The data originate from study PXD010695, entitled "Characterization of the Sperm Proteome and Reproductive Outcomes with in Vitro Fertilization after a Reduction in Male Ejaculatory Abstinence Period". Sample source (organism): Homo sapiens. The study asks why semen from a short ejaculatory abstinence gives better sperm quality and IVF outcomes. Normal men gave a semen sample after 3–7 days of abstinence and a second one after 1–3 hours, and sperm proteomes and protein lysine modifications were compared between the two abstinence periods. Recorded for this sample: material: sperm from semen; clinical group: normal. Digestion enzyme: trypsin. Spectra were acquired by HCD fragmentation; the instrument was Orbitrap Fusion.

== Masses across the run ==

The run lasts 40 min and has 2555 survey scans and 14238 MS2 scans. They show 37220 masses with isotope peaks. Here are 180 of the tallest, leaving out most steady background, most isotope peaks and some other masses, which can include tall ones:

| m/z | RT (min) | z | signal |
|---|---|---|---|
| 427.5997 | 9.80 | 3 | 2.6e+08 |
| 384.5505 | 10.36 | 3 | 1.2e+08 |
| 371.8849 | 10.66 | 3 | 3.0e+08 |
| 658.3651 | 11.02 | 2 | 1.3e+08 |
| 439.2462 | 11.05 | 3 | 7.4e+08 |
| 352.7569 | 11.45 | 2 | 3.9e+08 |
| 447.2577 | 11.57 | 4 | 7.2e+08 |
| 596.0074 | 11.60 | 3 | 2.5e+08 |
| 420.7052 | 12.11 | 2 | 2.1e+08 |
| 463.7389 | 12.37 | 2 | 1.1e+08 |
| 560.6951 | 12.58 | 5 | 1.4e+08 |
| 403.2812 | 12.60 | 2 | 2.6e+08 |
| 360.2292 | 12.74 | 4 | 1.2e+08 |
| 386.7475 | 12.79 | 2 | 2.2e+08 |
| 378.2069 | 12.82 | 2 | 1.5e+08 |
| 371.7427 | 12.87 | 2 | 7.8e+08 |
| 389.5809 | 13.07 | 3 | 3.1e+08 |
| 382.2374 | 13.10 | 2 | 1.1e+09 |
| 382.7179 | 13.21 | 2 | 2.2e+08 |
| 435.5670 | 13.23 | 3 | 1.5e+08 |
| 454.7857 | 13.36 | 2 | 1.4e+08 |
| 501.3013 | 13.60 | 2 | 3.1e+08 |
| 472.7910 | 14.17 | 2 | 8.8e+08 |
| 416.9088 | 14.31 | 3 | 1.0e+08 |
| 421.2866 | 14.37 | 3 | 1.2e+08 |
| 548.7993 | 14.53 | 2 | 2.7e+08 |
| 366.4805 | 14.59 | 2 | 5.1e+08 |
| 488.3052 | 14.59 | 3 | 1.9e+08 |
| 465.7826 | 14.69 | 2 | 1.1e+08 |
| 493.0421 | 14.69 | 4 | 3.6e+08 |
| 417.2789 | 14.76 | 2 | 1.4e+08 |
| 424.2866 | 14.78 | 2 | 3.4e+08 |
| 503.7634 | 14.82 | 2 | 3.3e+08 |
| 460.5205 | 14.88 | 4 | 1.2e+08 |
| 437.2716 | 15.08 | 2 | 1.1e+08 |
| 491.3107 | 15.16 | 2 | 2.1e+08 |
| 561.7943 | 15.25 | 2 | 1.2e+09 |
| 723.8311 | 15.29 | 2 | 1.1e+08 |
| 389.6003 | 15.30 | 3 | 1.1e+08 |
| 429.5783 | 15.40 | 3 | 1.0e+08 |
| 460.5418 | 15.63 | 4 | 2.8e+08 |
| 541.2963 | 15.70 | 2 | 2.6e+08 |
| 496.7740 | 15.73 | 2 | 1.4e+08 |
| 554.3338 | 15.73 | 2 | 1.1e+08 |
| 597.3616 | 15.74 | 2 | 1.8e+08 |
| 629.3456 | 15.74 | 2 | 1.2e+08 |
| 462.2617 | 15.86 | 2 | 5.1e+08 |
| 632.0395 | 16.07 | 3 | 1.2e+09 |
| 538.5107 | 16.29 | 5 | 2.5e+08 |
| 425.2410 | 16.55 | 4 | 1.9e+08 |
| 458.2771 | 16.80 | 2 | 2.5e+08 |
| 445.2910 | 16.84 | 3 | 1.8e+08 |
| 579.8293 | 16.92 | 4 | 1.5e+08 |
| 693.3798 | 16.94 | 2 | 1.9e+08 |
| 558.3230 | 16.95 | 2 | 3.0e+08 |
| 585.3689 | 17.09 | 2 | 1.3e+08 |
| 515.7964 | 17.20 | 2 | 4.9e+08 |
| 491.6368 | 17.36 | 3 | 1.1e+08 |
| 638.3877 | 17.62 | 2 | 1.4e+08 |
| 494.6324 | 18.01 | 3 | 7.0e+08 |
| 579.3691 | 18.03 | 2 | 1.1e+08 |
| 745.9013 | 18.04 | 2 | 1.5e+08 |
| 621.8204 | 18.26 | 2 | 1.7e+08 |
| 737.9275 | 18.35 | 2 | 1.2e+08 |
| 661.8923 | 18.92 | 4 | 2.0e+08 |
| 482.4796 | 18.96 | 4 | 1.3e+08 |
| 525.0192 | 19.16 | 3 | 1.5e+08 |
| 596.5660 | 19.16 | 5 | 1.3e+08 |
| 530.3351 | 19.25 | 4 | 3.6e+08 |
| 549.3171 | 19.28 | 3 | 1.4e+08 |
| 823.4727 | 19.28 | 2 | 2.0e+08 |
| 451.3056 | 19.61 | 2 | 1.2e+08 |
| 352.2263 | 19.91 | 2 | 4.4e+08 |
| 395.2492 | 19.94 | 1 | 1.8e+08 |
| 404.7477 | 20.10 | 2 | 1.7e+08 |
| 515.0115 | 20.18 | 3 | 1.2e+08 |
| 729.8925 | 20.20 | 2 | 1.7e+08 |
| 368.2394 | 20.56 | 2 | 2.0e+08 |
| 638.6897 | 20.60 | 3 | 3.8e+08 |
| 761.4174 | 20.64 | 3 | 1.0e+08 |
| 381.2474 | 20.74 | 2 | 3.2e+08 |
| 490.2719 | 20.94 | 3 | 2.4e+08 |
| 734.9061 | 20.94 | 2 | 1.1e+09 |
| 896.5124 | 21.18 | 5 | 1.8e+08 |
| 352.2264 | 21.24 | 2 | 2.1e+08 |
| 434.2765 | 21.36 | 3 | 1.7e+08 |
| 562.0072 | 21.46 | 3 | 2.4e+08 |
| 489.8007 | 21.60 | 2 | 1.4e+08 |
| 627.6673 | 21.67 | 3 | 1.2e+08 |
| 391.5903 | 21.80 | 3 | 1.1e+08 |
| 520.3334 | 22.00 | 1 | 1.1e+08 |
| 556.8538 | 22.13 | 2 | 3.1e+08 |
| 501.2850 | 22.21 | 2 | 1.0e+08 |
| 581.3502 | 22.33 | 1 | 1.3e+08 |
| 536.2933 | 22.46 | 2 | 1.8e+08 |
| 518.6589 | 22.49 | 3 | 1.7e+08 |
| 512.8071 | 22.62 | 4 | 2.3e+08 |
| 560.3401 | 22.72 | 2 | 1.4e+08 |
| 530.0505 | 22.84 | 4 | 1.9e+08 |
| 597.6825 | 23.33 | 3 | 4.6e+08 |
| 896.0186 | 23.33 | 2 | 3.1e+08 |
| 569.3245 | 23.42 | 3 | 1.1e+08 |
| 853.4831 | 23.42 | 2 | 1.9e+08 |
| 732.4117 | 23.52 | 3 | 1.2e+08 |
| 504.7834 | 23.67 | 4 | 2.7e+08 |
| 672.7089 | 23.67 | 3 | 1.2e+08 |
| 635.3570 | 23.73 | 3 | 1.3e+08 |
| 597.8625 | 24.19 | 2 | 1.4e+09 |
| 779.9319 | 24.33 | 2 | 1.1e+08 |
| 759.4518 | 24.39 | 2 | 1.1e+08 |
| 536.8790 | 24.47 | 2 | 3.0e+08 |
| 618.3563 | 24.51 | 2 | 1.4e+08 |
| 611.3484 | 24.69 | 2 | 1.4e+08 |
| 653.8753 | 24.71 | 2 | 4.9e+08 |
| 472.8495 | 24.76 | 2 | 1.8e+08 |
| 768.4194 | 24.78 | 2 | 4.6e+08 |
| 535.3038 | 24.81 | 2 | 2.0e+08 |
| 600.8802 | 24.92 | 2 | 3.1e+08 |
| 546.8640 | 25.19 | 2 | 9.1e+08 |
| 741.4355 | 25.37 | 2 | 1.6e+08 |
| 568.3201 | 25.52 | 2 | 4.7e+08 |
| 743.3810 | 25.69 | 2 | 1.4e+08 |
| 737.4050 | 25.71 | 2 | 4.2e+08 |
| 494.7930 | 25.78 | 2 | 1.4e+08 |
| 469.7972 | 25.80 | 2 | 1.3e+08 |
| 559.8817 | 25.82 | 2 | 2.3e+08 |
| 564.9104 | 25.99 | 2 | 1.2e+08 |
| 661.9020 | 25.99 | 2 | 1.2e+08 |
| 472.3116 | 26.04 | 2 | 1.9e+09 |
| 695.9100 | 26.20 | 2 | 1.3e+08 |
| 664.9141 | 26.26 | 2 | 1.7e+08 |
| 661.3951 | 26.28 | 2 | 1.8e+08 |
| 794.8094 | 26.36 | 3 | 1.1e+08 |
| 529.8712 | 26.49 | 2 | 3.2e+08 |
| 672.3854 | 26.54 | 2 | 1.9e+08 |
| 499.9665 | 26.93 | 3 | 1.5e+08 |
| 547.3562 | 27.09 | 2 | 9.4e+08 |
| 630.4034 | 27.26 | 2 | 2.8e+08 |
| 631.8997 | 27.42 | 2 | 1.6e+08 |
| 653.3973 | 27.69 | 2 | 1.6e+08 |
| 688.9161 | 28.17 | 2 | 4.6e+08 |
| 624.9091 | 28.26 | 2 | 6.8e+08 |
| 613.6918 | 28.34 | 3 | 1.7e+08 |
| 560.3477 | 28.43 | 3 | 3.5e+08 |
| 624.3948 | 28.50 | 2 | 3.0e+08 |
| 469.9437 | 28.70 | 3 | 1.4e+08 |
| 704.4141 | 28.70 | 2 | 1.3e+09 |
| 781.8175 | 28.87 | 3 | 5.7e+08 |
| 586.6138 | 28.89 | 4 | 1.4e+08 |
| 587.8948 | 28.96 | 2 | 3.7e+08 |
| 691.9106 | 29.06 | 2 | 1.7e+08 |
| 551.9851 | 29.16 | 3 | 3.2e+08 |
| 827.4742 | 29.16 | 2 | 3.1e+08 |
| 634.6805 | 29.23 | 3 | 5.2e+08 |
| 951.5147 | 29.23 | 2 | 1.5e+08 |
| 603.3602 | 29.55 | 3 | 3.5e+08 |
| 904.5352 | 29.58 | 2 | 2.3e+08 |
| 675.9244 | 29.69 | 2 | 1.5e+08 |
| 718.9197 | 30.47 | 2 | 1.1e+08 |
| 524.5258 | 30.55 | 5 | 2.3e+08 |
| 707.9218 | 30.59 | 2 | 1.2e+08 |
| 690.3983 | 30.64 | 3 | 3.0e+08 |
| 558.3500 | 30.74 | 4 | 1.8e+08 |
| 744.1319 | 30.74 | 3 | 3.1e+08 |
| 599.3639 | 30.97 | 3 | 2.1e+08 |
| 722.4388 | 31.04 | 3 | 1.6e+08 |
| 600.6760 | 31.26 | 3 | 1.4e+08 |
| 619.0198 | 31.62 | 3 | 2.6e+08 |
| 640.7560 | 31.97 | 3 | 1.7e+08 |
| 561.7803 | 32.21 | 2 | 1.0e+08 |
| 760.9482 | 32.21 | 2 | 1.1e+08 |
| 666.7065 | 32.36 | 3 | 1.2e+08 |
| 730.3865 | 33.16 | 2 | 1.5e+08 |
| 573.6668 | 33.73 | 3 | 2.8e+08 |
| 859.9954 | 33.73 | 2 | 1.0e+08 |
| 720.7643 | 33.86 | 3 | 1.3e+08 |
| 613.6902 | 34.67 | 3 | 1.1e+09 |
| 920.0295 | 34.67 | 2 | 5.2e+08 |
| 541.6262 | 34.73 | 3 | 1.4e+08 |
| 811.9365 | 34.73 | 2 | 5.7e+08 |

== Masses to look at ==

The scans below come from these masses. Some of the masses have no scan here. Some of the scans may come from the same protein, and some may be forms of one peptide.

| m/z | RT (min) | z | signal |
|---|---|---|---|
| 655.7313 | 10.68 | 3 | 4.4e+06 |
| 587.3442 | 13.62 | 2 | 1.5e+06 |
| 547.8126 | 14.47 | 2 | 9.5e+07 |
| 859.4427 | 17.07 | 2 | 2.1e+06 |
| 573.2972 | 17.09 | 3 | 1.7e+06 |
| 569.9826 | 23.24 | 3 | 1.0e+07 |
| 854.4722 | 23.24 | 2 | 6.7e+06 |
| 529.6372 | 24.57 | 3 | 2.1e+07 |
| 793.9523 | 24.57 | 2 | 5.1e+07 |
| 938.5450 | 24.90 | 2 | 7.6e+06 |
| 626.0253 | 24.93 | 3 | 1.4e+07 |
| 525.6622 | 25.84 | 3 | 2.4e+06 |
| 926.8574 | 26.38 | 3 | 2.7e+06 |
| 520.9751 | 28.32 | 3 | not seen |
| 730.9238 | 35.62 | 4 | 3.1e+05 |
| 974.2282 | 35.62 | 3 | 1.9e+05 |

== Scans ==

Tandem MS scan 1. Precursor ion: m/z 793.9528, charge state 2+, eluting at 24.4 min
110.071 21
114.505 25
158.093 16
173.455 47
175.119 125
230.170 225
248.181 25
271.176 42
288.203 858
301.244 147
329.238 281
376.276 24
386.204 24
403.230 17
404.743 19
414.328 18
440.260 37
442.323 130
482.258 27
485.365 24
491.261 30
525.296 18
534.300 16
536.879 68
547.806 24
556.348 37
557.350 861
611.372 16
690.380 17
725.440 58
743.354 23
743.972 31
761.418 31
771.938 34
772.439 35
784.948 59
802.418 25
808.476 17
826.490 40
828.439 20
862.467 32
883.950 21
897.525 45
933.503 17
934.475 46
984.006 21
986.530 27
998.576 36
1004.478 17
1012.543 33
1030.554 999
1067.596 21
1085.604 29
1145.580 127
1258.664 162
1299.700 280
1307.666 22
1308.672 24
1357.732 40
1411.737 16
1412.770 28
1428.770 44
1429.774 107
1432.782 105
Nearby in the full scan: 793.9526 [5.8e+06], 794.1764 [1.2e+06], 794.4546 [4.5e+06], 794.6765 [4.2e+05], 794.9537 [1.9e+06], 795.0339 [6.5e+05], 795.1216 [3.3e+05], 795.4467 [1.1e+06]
Peak assignments: y1 +R = 175.12, y2 +L = 288.20, y3 +D = 403.23, y6 +TSV = 690.38, y7 +A = 761.42, y8 +T = 862.47, y9 +A = 933.50, y10 +P = 1030.55, y11 +D = 1145.58, y12 +I = 1258.66, b1 +[+229.1629]-V = 329.24, b2 +I = 442.32, b3 +D = 557.35, b5 +PA = 725.44, b6 +T = 826.49, b7 +A = 897.53, b8 +T = 998.58, b9 +S = 1085.60, b11 +VD = 1299.70, y1-NH3 = 158.09, y2-NH3 = 271.18, y3-NH3 = 386.20, y10-H2O = 1012.54, b6-H2O = 808.48, b9-H2O = 1067.60, a1 = 301.24, a2 = 414.33, prec-H2O²⁺ = 784.95, cleaved tag = 230.17
Best candidate: [+229.1629]-VIDPATATSVDLR
ID confidence: 99%
Other possibilities: none

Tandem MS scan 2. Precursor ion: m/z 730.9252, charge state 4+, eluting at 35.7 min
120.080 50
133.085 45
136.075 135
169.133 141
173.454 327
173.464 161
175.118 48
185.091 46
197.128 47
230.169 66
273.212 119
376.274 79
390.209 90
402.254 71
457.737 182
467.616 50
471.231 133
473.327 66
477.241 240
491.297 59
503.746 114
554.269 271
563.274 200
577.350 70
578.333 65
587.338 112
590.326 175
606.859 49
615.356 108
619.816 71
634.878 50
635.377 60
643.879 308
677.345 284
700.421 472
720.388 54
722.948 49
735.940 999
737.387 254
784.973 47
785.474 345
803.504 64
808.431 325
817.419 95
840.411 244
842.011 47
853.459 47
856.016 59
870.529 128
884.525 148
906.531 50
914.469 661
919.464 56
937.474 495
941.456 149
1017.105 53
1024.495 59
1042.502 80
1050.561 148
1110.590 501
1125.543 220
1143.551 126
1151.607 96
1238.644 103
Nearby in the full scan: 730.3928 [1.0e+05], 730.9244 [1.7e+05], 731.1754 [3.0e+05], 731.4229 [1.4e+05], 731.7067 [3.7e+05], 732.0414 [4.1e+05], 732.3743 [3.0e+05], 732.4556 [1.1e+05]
Peak assignments: y1 +R = 175.12, y5 = 615.36, y7 +SD = 817.42, y8 +P = 914.47, y8²⁺ = 457.74, y10 +PV = 1110.59, y12 +GA = 1238.64, b3 +[+229.1629]-K[+229.1629]TD = 803.50, b3²⁺ = 402.25, b6²⁺ +PWS = 587.34, b7²⁺ +L = 643.88, b8²⁺ +L = 700.42, b9²⁺ +A = 735.94, b10²⁺ +V = 785.47, b11²⁺ +L = 842.01, b12²⁺ +G = 870.53, b6-H2O²⁺ = 578.33, b7-H2O²⁺ = 634.88, int PV-CO = 169.13, int PS = 185.09, int PV = 197.13, cleaved tag = 230.17, b7-H2O²⁺ 13C = 635.38
Best candidate: [+229.1629]-K[+229.1629]TDPWSLLAVLGAPVPSDLQAQR
ID confidence: 99%
Other possibilities: none
Probable co-eluting peptide: [+229.1629]-FAGGDYTTTIEAFISASGR, 3+, precursor 731.71. Ions: y4 = 390.21, y5 = 477.24, y6 = 590.33, b5 = 677.35, y8 = 808.43, b6 = 840.41, y9 = 937.47, b7 = 941.46, b8 = 1042.50, y10 = 1050.56, b9 = 1143.55, y11 = 1151.61

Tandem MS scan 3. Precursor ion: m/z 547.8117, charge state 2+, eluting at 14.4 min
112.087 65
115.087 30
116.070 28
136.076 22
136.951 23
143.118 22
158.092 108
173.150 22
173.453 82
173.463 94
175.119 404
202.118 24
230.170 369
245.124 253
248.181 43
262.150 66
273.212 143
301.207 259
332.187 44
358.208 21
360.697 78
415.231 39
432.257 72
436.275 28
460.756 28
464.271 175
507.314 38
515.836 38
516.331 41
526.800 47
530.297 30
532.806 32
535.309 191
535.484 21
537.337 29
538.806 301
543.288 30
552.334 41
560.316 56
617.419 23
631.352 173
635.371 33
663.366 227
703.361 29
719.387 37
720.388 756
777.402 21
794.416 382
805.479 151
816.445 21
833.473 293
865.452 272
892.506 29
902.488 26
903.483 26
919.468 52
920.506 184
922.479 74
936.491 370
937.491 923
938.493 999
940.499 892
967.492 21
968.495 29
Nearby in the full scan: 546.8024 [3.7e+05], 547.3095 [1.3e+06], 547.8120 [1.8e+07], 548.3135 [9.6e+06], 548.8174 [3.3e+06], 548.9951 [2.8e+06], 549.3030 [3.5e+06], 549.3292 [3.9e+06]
Peak assignments: y1 +R = 175.12, y2 +S = 262.15, y4 +GI = 432.26, y5 +Q = 560.32, y6 +A = 631.35, y7 +Y = 794.42, b1 +[+229.1629]-A = 301.21, b2 +Y = 464.27, b3 +A = 535.31, b4 +Q = 663.37, b5 +G = 720.39, b6 +I = 833.47, b7 +S = 920.51, y1-NH3 = 158.09, y2-NH3 = 245.12, y3-NH3 = 358.21, y4-NH3 = 415.23, y5-NH3 = 543.29, b5-NH3 = 703.36, b6-NH3 = 816.45, b7-H2O = 902.49, b7-NH3 = 903.48, a1 = 273.21, a2 = 436.28, a3 = 507.31, a4 = 635.37, a6 = 805.48, a7 = 892.51, prec-H2O²⁺ = 538.81, Imm-R-NH3 = 112.09, Imm-Y = 136.08, cleaved tag = 230.17
Best candidate: [+229.1629]-AYAQGISR
ID confidence: 99%
Other possibilities: none

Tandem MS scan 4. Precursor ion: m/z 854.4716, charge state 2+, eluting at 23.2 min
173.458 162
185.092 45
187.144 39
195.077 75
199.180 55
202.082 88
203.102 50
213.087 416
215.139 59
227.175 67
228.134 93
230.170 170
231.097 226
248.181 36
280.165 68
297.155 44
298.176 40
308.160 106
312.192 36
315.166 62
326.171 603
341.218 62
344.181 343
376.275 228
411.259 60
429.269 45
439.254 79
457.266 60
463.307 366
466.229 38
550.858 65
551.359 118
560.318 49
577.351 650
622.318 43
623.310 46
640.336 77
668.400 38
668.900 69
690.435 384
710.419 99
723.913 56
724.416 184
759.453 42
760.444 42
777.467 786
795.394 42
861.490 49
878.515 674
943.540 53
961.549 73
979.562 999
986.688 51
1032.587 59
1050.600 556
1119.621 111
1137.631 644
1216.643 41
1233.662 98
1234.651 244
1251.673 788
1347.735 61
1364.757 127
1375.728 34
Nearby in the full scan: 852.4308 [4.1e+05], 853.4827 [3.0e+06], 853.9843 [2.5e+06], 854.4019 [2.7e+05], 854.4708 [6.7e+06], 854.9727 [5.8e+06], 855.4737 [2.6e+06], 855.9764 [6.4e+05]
Peak assignments: y1 +K[+229.1629] = 376.28, y2 +S = 463.31, y3 +N = 577.35, y4 +L = 690.44, y5 +S = 777.47, y6 +T = 878.52, y7 +T = 979.56, y8 +A = 1050.60, y9 +S = 1137.63, y10 +N = 1251.67, y11 +L = 1364.76, b2 +ET = 231.10, b3 +L = 344.18, b4 +L = 457.27, y3-NH3 = 560.32, y5-H2O = 759.45, y5-NH3 = 760.44, y6-NH3 = 861.49, y7-H2O = 961.55, y8-H2O = 1032.59, y9-H2O = 1119.62, y10-H2O = 1233.66, y10-NH3 = 1234.65, y11-NH3 = 1347.74, b2-H2O = 213.09, b3-H2O = 326.17, b4-H2O = 439.25, b6-H2O = 640.34, a2 = 203.10, a4 = 429.27, int TL-CO = 187.14, int LL-CO = 199.18, int NS = 202.08, int TL = 215.14, int LL = 227.18, int LN = 228.13, int LNS-H2O = 297.16, int LNS = 315.17, int LLN = 341.22, cleaved tag = 230.17
Best candidate: ETLLNSATTSLNSK[+229.1629]
ID confidence: 99%
Other possibilities: none

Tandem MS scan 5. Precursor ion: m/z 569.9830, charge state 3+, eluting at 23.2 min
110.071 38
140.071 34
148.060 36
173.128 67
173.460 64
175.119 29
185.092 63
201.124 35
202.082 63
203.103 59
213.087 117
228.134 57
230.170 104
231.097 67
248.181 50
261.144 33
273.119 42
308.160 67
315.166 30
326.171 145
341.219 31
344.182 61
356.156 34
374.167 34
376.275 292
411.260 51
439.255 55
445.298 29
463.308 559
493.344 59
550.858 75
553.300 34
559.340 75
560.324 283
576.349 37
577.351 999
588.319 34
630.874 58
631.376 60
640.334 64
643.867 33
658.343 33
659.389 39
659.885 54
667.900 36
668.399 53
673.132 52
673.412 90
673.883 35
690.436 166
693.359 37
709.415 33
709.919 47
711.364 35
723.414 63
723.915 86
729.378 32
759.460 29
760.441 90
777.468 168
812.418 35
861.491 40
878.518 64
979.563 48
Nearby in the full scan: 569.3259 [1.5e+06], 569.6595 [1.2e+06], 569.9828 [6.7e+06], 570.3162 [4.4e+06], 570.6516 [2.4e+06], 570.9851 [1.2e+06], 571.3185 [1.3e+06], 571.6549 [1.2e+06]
The same neutral mass as scan 4, at another charge and at about the same time. The peaks in common include that scan's b3, y1, y2, y3, y4, y5, y6 and y7.
Peak assignments: y1 +K[+229.1629] = 376.28, y2 +S = 463.31, y3 +N = 577.35, y4 +L = 690.44, y5 +S = 777.47, y6 +T = 878.52, y7 +T = 979.56, b2 +ET = 231.10, b3 +L = 344.18, b6 +LNS = 658.34, b7 +A = 729.38, y2-H2O = 445.30, y3-H2O = 559.34, y3-NH3 = 560.32, y4-NH3 = 673.41, y5-H2O = 759.46, y5-NH3 = 760.44, y6-NH3 = 861.49, y11-H2O²⁺ = 673.88, b2-H2O = 213.09, b3-H2O = 326.17, b4-H2O = 439.26, b5-H2O = 553.30, b6-H2O = 640.33, b7-H2O = 711.36, b8-H2O = 812.42, a2 = 203.10, int SL-CO = 173.13, int SL = 201.12, int NS = 202.08, int LN = 228.13, int NSA = 273.12, int LNS = 315.17, int LLN = 341.22, int NSAT = 374.17, cleaved tag = 230.17
Best candidate: ETLLNSATTSLNSK[+229.1629]
ID confidence: 99%
Other possibilities: none

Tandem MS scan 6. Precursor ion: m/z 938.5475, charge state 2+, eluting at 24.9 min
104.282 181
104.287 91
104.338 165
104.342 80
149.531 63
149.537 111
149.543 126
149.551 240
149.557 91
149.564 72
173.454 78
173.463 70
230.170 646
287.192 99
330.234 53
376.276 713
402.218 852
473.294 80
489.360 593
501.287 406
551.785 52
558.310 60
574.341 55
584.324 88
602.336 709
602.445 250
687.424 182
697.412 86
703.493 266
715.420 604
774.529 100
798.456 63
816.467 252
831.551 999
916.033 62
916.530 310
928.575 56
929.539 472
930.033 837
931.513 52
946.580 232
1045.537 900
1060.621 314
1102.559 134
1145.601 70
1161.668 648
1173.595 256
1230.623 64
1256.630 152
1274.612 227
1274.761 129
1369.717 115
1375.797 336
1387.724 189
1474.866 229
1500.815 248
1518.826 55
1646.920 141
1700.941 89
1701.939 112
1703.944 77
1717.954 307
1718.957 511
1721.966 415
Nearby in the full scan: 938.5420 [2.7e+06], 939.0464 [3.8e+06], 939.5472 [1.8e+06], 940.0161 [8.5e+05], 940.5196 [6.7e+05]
Peak assignments: y1 +K[+229.1629] = 376.28, y2 +L = 489.36, y3 +I = 602.45, y4 +T = 703.49, y5 +A = 774.53, y6 +G = 831.55, y7 +D = 946.58, y8 +N = 1060.62, y9 +T = 1161.67, y10 +I = 1274.76, y11 +T = 1375.80, y12 +V = 1474.87, b1 +[+229.1629]-G = 287.19, b2 +D = 402.22, b3 +V = 501.29, b4 +T = 602.34, b5 +I = 715.42, b6 +T = 816.47, b8 +ND = 1045.54, b9 +G = 1102.56, b10 +A = 1173.60, b12 +TI = 1387.72, b13 +L = 1500.82, y7-H2O = 928.58, b4-H2O = 584.32, b5-H2O = 697.41, b6-H2O = 798.46, b11-H2O = 1256.63, b12-H2O = 1369.72, a3 = 473.29, a4 = 574.34, a5 = 687.42, a10 = 1145.60, prec-H2O²⁺ = 929.54, prec-NH3²⁺ = 930.03, cleaved tag = 230.17
Best candidate: [+229.1629]-GDVTITNDGATILK[+229.1629]
ID confidence: 99%
Other possibilities: none

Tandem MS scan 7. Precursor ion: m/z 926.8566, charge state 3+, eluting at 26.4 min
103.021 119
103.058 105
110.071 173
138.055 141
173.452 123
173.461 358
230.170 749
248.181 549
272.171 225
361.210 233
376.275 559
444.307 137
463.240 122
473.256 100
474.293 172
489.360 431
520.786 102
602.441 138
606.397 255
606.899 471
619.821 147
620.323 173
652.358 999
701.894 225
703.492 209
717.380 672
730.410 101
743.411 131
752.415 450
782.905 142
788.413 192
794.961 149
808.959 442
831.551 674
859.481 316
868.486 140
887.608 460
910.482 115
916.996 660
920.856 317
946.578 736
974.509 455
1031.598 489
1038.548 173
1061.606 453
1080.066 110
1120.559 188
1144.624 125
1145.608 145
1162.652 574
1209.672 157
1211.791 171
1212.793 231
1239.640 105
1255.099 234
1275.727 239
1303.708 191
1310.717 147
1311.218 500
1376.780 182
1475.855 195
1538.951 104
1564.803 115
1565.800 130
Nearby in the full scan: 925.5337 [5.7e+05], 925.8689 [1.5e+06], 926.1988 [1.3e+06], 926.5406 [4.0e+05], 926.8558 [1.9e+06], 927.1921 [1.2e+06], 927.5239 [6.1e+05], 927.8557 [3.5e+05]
Compared with scan 6, this peptide measures about 902.47 Da heavier. Recurring here: scan 6's y1, y2, y3, y4, y6 and y7.
Peak assignments: y1 +K[+229.1629] = 376.28, y2 +L = 489.36, y3 +I = 602.44, y4 +T = 703.49, y6 +GA = 831.55, y7 +D = 946.58, y8 +N[+0.9840] = 1061.61, y9 +T = 1162.65, y10 +I = 1275.73, y11 +T = 1376.78, y12 +V = 1475.86, y16²⁺ = 1031.60, y19²⁺ +IQD = 1209.67, b1 +[+229.1629]-M = 361.21, b2 +I = 474.29, b4 +QD = 717.38, b8 = 1303.71, b8²⁺ = 652.36, b9²⁺ +V = 701.89, b10²⁺ +T = 752.42, b11²⁺ +I = 808.96, b12²⁺ +T = 859.48, b13²⁺ +N[+0.9840] = 917.00, b14²⁺ +D = 974.51, b16²⁺ +GA = 1038.55, b18²⁺ +TI = 1145.61, b10-H2O²⁺ = 743.41, b17-H2O²⁺ = 1080.07, prec-H2O³⁺ = 920.86, cleaved tag = 230.17
Best candidate: [+229.1629]-MIQDGK[+229.1629]GDVTITN[+0.9840]DGATILK[+229.1629]
ID confidence: 99%
Other possibilities: none

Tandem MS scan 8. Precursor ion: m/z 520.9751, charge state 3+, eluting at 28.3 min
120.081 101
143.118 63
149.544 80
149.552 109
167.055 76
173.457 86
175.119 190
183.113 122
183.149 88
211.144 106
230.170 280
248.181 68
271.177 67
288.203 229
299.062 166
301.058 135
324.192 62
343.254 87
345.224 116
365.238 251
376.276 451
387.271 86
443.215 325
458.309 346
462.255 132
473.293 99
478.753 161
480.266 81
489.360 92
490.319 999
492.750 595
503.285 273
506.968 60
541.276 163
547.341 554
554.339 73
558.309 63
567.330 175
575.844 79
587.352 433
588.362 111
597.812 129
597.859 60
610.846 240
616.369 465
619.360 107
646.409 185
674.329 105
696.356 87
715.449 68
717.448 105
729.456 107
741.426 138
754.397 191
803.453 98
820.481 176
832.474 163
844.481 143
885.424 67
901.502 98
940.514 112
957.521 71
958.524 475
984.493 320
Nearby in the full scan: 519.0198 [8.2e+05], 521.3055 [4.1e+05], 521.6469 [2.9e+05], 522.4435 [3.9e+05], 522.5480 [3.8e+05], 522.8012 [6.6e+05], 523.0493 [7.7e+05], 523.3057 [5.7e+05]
Peak assignments: y1 +K[+229.1629] = 376.28, y2 +N = 490.32, y5 +GGI = 717.45, y6 +D = 832.47, b1 +[+229.1629]-I = 343.25, b2 +C[+57.0215] = 503.29, b3 +I = 616.37, b4 +L = 729.46, b5 +D = 844.48, b6 +G = 901.50, b7 +G = 958.52, y2-NH3 = 473.29, b7-H2O = 940.51, cleaved tag = 230.17
Best candidate: [+229.1629]-IC[+57.0215]ILDGGINK[+229.1629]
ID confidence: 90%
Other possibilities: none

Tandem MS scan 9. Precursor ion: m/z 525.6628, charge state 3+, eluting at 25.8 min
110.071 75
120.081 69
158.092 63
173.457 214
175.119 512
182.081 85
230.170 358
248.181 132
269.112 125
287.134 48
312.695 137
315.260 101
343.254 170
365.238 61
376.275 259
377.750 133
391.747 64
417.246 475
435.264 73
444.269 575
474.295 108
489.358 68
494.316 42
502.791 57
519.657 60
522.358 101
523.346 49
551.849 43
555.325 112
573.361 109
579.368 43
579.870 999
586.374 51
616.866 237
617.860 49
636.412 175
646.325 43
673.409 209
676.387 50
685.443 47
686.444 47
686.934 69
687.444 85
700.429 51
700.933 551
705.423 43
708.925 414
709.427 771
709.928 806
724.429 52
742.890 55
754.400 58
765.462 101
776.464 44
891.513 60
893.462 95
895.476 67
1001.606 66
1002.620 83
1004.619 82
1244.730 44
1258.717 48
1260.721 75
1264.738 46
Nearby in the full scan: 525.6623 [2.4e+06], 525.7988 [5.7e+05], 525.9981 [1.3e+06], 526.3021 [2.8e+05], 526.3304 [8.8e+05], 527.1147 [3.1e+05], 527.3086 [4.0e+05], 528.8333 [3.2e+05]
Peak assignments: y1 +R = 175.12, y3 +IE = 417.25, y6 +IK[+229.1629]D = 1002.62, y8²⁺ +MV = 616.87, b1 +[+229.1629]-I = 343.25, b2 +M = 474.30, b3 +V = 573.36, b4 +I = 686.44, b5²⁺ +K[+229.1629] = 522.36, b6²⁺ +D = 579.87, b7²⁺ +I = 636.41, b8²⁺ +E = 700.93, y1-NH3 = 158.09, y2-NH3 = 287.13, a1 = 315.26, prec-H2O³⁺ = 519.66, int IK[+229.1629]D = 586.37, int VIK[+229.1629]D = 685.44, cleaved tag = 230.17
Best candidate: [+229.1629]-IMVIK[+229.1629]DIER
ID confidence: 99%
Other possibilities: none

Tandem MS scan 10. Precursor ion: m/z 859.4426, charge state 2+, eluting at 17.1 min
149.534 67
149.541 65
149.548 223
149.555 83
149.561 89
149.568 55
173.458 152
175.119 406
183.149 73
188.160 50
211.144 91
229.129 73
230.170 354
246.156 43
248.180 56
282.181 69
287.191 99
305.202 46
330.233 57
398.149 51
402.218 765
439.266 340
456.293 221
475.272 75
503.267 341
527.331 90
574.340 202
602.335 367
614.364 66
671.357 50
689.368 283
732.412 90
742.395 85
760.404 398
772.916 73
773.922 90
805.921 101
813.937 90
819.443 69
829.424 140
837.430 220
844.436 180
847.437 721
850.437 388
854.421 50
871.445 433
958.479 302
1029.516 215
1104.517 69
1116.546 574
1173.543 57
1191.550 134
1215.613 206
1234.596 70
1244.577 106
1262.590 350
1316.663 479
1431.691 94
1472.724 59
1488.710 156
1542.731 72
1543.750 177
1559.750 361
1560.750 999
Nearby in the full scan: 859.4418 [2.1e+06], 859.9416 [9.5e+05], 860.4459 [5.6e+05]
Peak assignments: y1 +R = 175.12, y2 +A = 246.16, y4 +PL = 456.29, y5 +A = 527.33, y6 +S = 614.36, y8 +PC[+57.0215] = 871.45, y9 +S = 958.48, y10 +A = 1029.52, y11 +S = 1116.55, y12 +V = 1215.61, y13 +T = 1316.66, y14 +D = 1431.69, b1 +[+229.1629]-G = 287.19, b2 +D = 402.22, b3 +T = 503.27, b4 +V = 602.34, b5 +S = 689.37, b6 +A = 760.40, b7 +S = 847.44, b9 +PC[+57.0215] = 1104.52, b10 +S = 1191.55, b11 +A = 1262.59, b13 +PL = 1472.72, b14 +A = 1543.75, y2-NH3 = 229.13, y4-NH3 = 439.27, y8-NH3 = 854.42, b5-H2O = 671.36, b6-H2O = 742.40, b7-H2O = 829.42, b10-H2O = 1173.54, b11-H2O = 1244.58, a3 = 475.27, a4 = 574.34, a6 = 732.41, a7 = 819.44, a11 = 1234.60, prec-H2O²⁺ = 850.44, int PL-CO = 183.15, int PL = 211.14, int APL = 282.18, cleaved tag = 230.17
Best candidate: [+229.1629]-GDTVSASPC[+57.0215]SAPLAR
ID confidence: 99%
Other possibilities: none

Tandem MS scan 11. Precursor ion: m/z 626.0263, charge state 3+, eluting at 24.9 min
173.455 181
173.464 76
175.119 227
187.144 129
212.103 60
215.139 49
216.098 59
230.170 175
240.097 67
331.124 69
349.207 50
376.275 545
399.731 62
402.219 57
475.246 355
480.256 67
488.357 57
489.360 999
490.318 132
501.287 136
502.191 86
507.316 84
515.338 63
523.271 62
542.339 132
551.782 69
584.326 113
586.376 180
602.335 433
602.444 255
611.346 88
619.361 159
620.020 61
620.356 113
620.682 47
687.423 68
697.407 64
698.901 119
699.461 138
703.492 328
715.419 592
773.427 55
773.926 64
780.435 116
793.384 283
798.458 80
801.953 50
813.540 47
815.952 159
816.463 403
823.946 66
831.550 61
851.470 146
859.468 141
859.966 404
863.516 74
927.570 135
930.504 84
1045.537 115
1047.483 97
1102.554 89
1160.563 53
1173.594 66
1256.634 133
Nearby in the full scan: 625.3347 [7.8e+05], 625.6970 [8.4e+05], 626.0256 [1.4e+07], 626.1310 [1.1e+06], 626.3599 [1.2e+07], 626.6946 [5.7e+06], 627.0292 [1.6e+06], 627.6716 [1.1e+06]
Peak assignments: y1 +R = 175.12, y4 +YAA = 480.26, y7 +PSE = 793.38, y8²⁺ +R = 475.25, y14²⁺ = 773.43, b3 +[+229.1629]-TAL = 515.34, b4 +A = 586.38, b5 +L = 699.46, b7 +LD = 927.57, b8²⁺ +R = 542.34, b11²⁺ +PSE = 698.90, b12²⁺ +Y = 780.44, b13²⁺ +A = 815.95, b14²⁺ +A = 851.47, y9-NH3 = 1047.48, y10-NH3 = 1160.56, prec-H2O³⁺ = 620.02, cleaved tag = 230.17, prec-H2O³⁺ 13C = 620.36, y14²⁺ 13C = 773.93
Best candidate: [+229.1629]-TALALLDRPSEYAAR
ID confidence: 90%
Other possibilities: none
Probable co-eluting peptide: [+229.1629]-GDVTITNDGATILK[+229.1629], 3+, precursor 626.03. Ions: y1 = 376.28, b2 = 402.22, y2 = 489.36, b3 = 501.29, b4 = 602.34, y3 = 602.44, y4 = 703.49, b5 = 715.42, b6 = 816.46, y6 = 831.55, b7 = 930.50, b8 = 1045.54, b9 = 1102.55, b10 = 1173.59

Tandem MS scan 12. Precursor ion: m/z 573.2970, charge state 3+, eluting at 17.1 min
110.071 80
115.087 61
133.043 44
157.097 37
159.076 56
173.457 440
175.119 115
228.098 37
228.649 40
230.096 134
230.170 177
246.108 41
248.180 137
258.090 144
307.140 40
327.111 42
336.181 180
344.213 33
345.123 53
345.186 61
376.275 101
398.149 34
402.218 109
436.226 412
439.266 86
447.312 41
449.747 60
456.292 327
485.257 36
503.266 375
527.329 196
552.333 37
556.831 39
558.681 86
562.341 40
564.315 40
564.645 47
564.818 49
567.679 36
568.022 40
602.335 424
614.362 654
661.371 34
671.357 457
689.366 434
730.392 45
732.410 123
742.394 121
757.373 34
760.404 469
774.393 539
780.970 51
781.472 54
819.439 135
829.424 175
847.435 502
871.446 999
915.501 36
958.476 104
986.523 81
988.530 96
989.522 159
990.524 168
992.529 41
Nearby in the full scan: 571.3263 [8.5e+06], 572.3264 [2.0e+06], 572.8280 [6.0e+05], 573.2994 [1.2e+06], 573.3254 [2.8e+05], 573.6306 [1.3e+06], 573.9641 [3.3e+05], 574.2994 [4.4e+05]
Same neutral mass as scan 10, in a different charge state and at about the same time. The peaks in common include scan 10's b6, b7, y1, y4, y5, y6, y8 and y9.
Peak assignments: y1 +R = 175.12, y4 +PLA = 456.29, y4²⁺ = 228.65, y5 +A = 527.33, y6 +S = 614.36, y7 +C[+57.0215] = 774.39, y8 +P = 871.45, y8²⁺ = 436.23, y9 +S = 958.48, b2 +[+229.1629]-GD = 402.22, b3 +T = 503.27, b4 +V = 602.34, b5 +S = 689.37, b6 +A = 760.40, b7 +S = 847.44, y4-NH3 = 439.27, y7-NH3 = 757.37, b3-H2O = 485.26, b5-H2O = 671.36, b6-H2O = 742.39, b7-H2O = 829.42, a5 = 661.37, a6 = 732.41, a7 = 819.44, int SA = 159.08, int SAS-H2O = 228.10, int PC[+57.0215]-CO = 230.10, int SAS = 246.11, int PC[+57.0215] = 258.09, int SPC[+57.0215]-H2O = 327.11, int SPC[+57.0215] = 345.12, Imm-C(cam) = 133.04, cleaved tag = 230.17
Best candidate: [+229.1629]-GDTVSASPC[+57.0215]SAPLAR
ID confidence: 99%
Other possibilities: none

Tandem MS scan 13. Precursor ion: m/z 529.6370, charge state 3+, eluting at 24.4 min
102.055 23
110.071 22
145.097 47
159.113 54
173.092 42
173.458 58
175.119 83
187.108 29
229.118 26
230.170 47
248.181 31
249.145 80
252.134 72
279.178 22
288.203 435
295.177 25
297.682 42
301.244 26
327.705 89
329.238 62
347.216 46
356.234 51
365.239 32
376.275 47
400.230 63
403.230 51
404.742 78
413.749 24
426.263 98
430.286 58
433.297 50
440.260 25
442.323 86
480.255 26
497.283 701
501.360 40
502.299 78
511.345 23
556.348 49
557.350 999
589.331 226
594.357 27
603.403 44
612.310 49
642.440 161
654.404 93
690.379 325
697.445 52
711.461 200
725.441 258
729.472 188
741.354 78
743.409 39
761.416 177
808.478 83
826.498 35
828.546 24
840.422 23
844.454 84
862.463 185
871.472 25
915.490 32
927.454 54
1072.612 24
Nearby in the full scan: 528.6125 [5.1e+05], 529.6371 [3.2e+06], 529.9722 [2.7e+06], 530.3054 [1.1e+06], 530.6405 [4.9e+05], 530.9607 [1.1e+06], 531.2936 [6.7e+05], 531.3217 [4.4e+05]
Same neutral mass as scan 1, in a different charge state and at about the same time. The peaks in common include that scan's b3, b5, y1, y2, y3, y6, y7 and y8.
Peak assignments: y1 +R = 175.12, y2 +L = 288.20, y3 +D = 403.23, y4 +V = 502.30, y5 +S = 589.33, y6 +T = 690.38, y7 +A = 761.42, y8 +T = 862.46, b1 +[+229.1629]-V = 329.24, b2 +I = 442.32, b3 +D = 557.35, b4 +P = 654.40, b5 +A = 725.44, y7-H2O = 743.41, y8-H2O = 844.45, y9-H2O = 915.49, b6-H2O = 808.48, a1 = 301.24, a5 = 697.45, int AT-CO = 145.10, int SV-CO = 159.11, int AT = 173.09, int SV = 187.11, int ID = 229.12, cleaved tag = 230.17
Best candidate: [+229.1629]-VIDPATATSVDLR
ID confidence: 99%
Other possibilities: none

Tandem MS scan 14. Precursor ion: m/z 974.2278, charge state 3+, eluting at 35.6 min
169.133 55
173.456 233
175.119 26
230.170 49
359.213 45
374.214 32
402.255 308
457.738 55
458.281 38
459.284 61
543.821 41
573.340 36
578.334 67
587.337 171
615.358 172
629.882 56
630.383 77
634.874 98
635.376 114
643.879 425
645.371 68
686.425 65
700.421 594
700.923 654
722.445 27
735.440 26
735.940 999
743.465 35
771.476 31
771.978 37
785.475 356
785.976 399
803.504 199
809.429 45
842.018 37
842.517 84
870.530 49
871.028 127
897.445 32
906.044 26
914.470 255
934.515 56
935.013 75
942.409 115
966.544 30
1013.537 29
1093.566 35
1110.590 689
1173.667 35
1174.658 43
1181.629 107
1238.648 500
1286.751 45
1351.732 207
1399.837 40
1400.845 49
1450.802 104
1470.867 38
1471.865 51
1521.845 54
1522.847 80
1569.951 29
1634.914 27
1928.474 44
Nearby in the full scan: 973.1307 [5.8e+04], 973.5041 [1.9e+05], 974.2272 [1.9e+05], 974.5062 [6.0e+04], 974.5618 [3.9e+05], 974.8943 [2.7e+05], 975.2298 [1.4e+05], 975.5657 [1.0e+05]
The same neutral mass as scan 2, at another charge and at about the same time. Shared peaks include scan 2's b11²⁺, b12²⁺, y1, y5, y8, y8²⁺, y10 and y12.
Peak assignments: y1 +R = 175.12, y3 +AQ = 374.21, y5 +LQ = 615.36, y8 +PSD = 914.47, y8²⁺ = 457.74, y9 +V = 1013.54, y10 +P = 1110.59, y11 +A = 1181.63, y12 +G = 1238.65, y13 +L = 1351.73, y14 +V = 1450.80, y15 +A = 1521.85, y16 +L = 1634.91, b3 +[+229.1629]-K[+229.1629]TD = 803.50, b3²⁺ = 402.26, b5²⁺ +PW = 543.82, b6 +S = 1173.67, b6²⁺ = 587.34, b7 +L = 1286.75, b7²⁺ = 643.88, b8 +L = 1399.84, b8²⁺ = 700.42, b9 +A = 1470.87, b9²⁺ = 735.94, b10 +V = 1569.95, b10²⁺ = 785.48, b11²⁺ +L = 842.02, b12²⁺ +G = 870.53, b13²⁺ +A = 906.04, y8-NH3 = 897.45, y10-NH3 = 1093.57, b6-H2O²⁺ = 578.33, b7-H2O²⁺ = 634.87, cleaved tag = 230.17, b7-H2O²⁺ 13C = 635.38, b8²⁺ 13C = 700.92, b10²⁺ 13C = 785.98, b8 13C = 1400.85, b9 13C = 1471.87, y15 13C = 1522.85
Best candidate: [+229.1629]-K[+229.1629]TDPWSLLAVLGAPVPSDLQAQR
ID confidence: 99%
Other possibilities: none

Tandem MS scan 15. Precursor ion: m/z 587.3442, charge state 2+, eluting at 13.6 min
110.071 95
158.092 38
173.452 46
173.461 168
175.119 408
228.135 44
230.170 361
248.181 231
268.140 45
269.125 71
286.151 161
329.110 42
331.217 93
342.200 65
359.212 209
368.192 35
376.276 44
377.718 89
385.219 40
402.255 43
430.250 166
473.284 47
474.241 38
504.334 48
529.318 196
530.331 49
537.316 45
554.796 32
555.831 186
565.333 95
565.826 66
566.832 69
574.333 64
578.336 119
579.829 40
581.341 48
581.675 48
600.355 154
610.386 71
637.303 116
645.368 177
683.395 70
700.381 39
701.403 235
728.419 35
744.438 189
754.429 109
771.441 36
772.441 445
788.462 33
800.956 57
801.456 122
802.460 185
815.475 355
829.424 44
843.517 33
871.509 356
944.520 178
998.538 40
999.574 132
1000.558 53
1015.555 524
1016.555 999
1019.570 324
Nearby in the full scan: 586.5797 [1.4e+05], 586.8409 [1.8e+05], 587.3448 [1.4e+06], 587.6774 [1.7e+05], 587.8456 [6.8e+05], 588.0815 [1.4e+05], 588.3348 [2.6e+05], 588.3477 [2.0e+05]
Peak assignments: y1 +R = 175.12, y4 +AVQ = 473.28, y5 +T = 574.33, y6 +A = 645.37, y7 +V = 744.44, y8 +A = 815.48, b1 +[+229.1629]-E = 359.21, b2 +A = 430.25, b3 +V = 529.32, b4 +A = 600.36, b5 +T = 701.40, b6 +A = 772.44, b7 +V = 871.51, b8 +Q = 999.57, y1-NH3 = 158.09, y2-NH3 = 286.15, y3-NH3 = 385.22, b5-H2O = 683.40, b6-H2O = 754.43, a1 = 331.22, a2 = 402.26, a7 = 843.52, prec-H2O²⁺ = 578.34, int VQ = 228.14, cleaved tag = 230.17
Best candidate: [+229.1629]-EAVATAVQR
ID confidence: 99%
Other possibilities: none

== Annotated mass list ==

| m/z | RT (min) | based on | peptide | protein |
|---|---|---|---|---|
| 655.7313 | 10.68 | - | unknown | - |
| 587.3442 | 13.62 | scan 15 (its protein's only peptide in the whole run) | [+229.1629]-EAVATAVQR | EXOC3 (rests on one peptide) |
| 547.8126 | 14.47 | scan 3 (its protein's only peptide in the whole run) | [+229.1629]-AYAQGISR | CS (rests on one peptide) |
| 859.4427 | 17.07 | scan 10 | [+229.1629]-GDTVSASPC[+57.0215]SAPLAR | SKIC2 |
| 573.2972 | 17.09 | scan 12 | [+229.1629]-GDTVSASPC[+57.0215]SAPLAR | SKIC2 |
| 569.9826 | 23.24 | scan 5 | ETLLNSATTSLNSK[+229.1629] | CCT4 |
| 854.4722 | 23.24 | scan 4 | ETLLNSATTSLNSK[+229.1629] | CCT4 |
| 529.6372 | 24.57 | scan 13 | [+229.1629]-VIDPATATSVDLR | CCT4 |
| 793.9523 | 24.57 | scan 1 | [+229.1629]-VIDPATATSVDLR | CCT4 |
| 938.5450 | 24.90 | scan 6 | [+229.1629]-GDVTITNDGATILK[+229.1629] | CCT4 (or a close relative) |
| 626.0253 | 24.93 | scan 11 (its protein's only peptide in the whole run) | [+229.1629]-TALALLDRPSEYAAR | ANXA13 (rests on one peptide) |
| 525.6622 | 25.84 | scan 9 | [+229.1629]-IMVIK[+229.1629]DIER | CCT4 |
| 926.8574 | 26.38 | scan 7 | [+229.1629]-MIQDGK[+229.1629]GDVTITN[+0.9840]DGATILK[+229.1629] | CCT4 |
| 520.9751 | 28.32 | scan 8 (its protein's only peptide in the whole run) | [+229.1629]-IC[+57.0215]ILDGGINK[+229.1629] | TBCK (rests on one peptide) |
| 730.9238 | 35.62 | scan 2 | [+229.1629]-K[+229.1629]TDPWSLLAVLGAPVPSDLQAQR | SKIC2 |
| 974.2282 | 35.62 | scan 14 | [+229.1629]-K[+229.1629]TDPWSLLAVLGAPVPSDLQAQR | SKIC2 |

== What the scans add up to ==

- Scans 1, 4, 5, 6, 7, 9 and 13: 5 peptides of T-complex protein 1 subunit delta (CCT4, P50991). These scans cover residues 60-79, 161-174, 194-206 and 322-330 of its 539 residues. 1 of the peptides could also come from a close relative.
- Scans 2, 10, 12 and 14: 2 peptides of Superkiller complex protein 2 (SKIC2, Q15477). These scans cover residues 84-106 and 239-253 of its 1246 residues.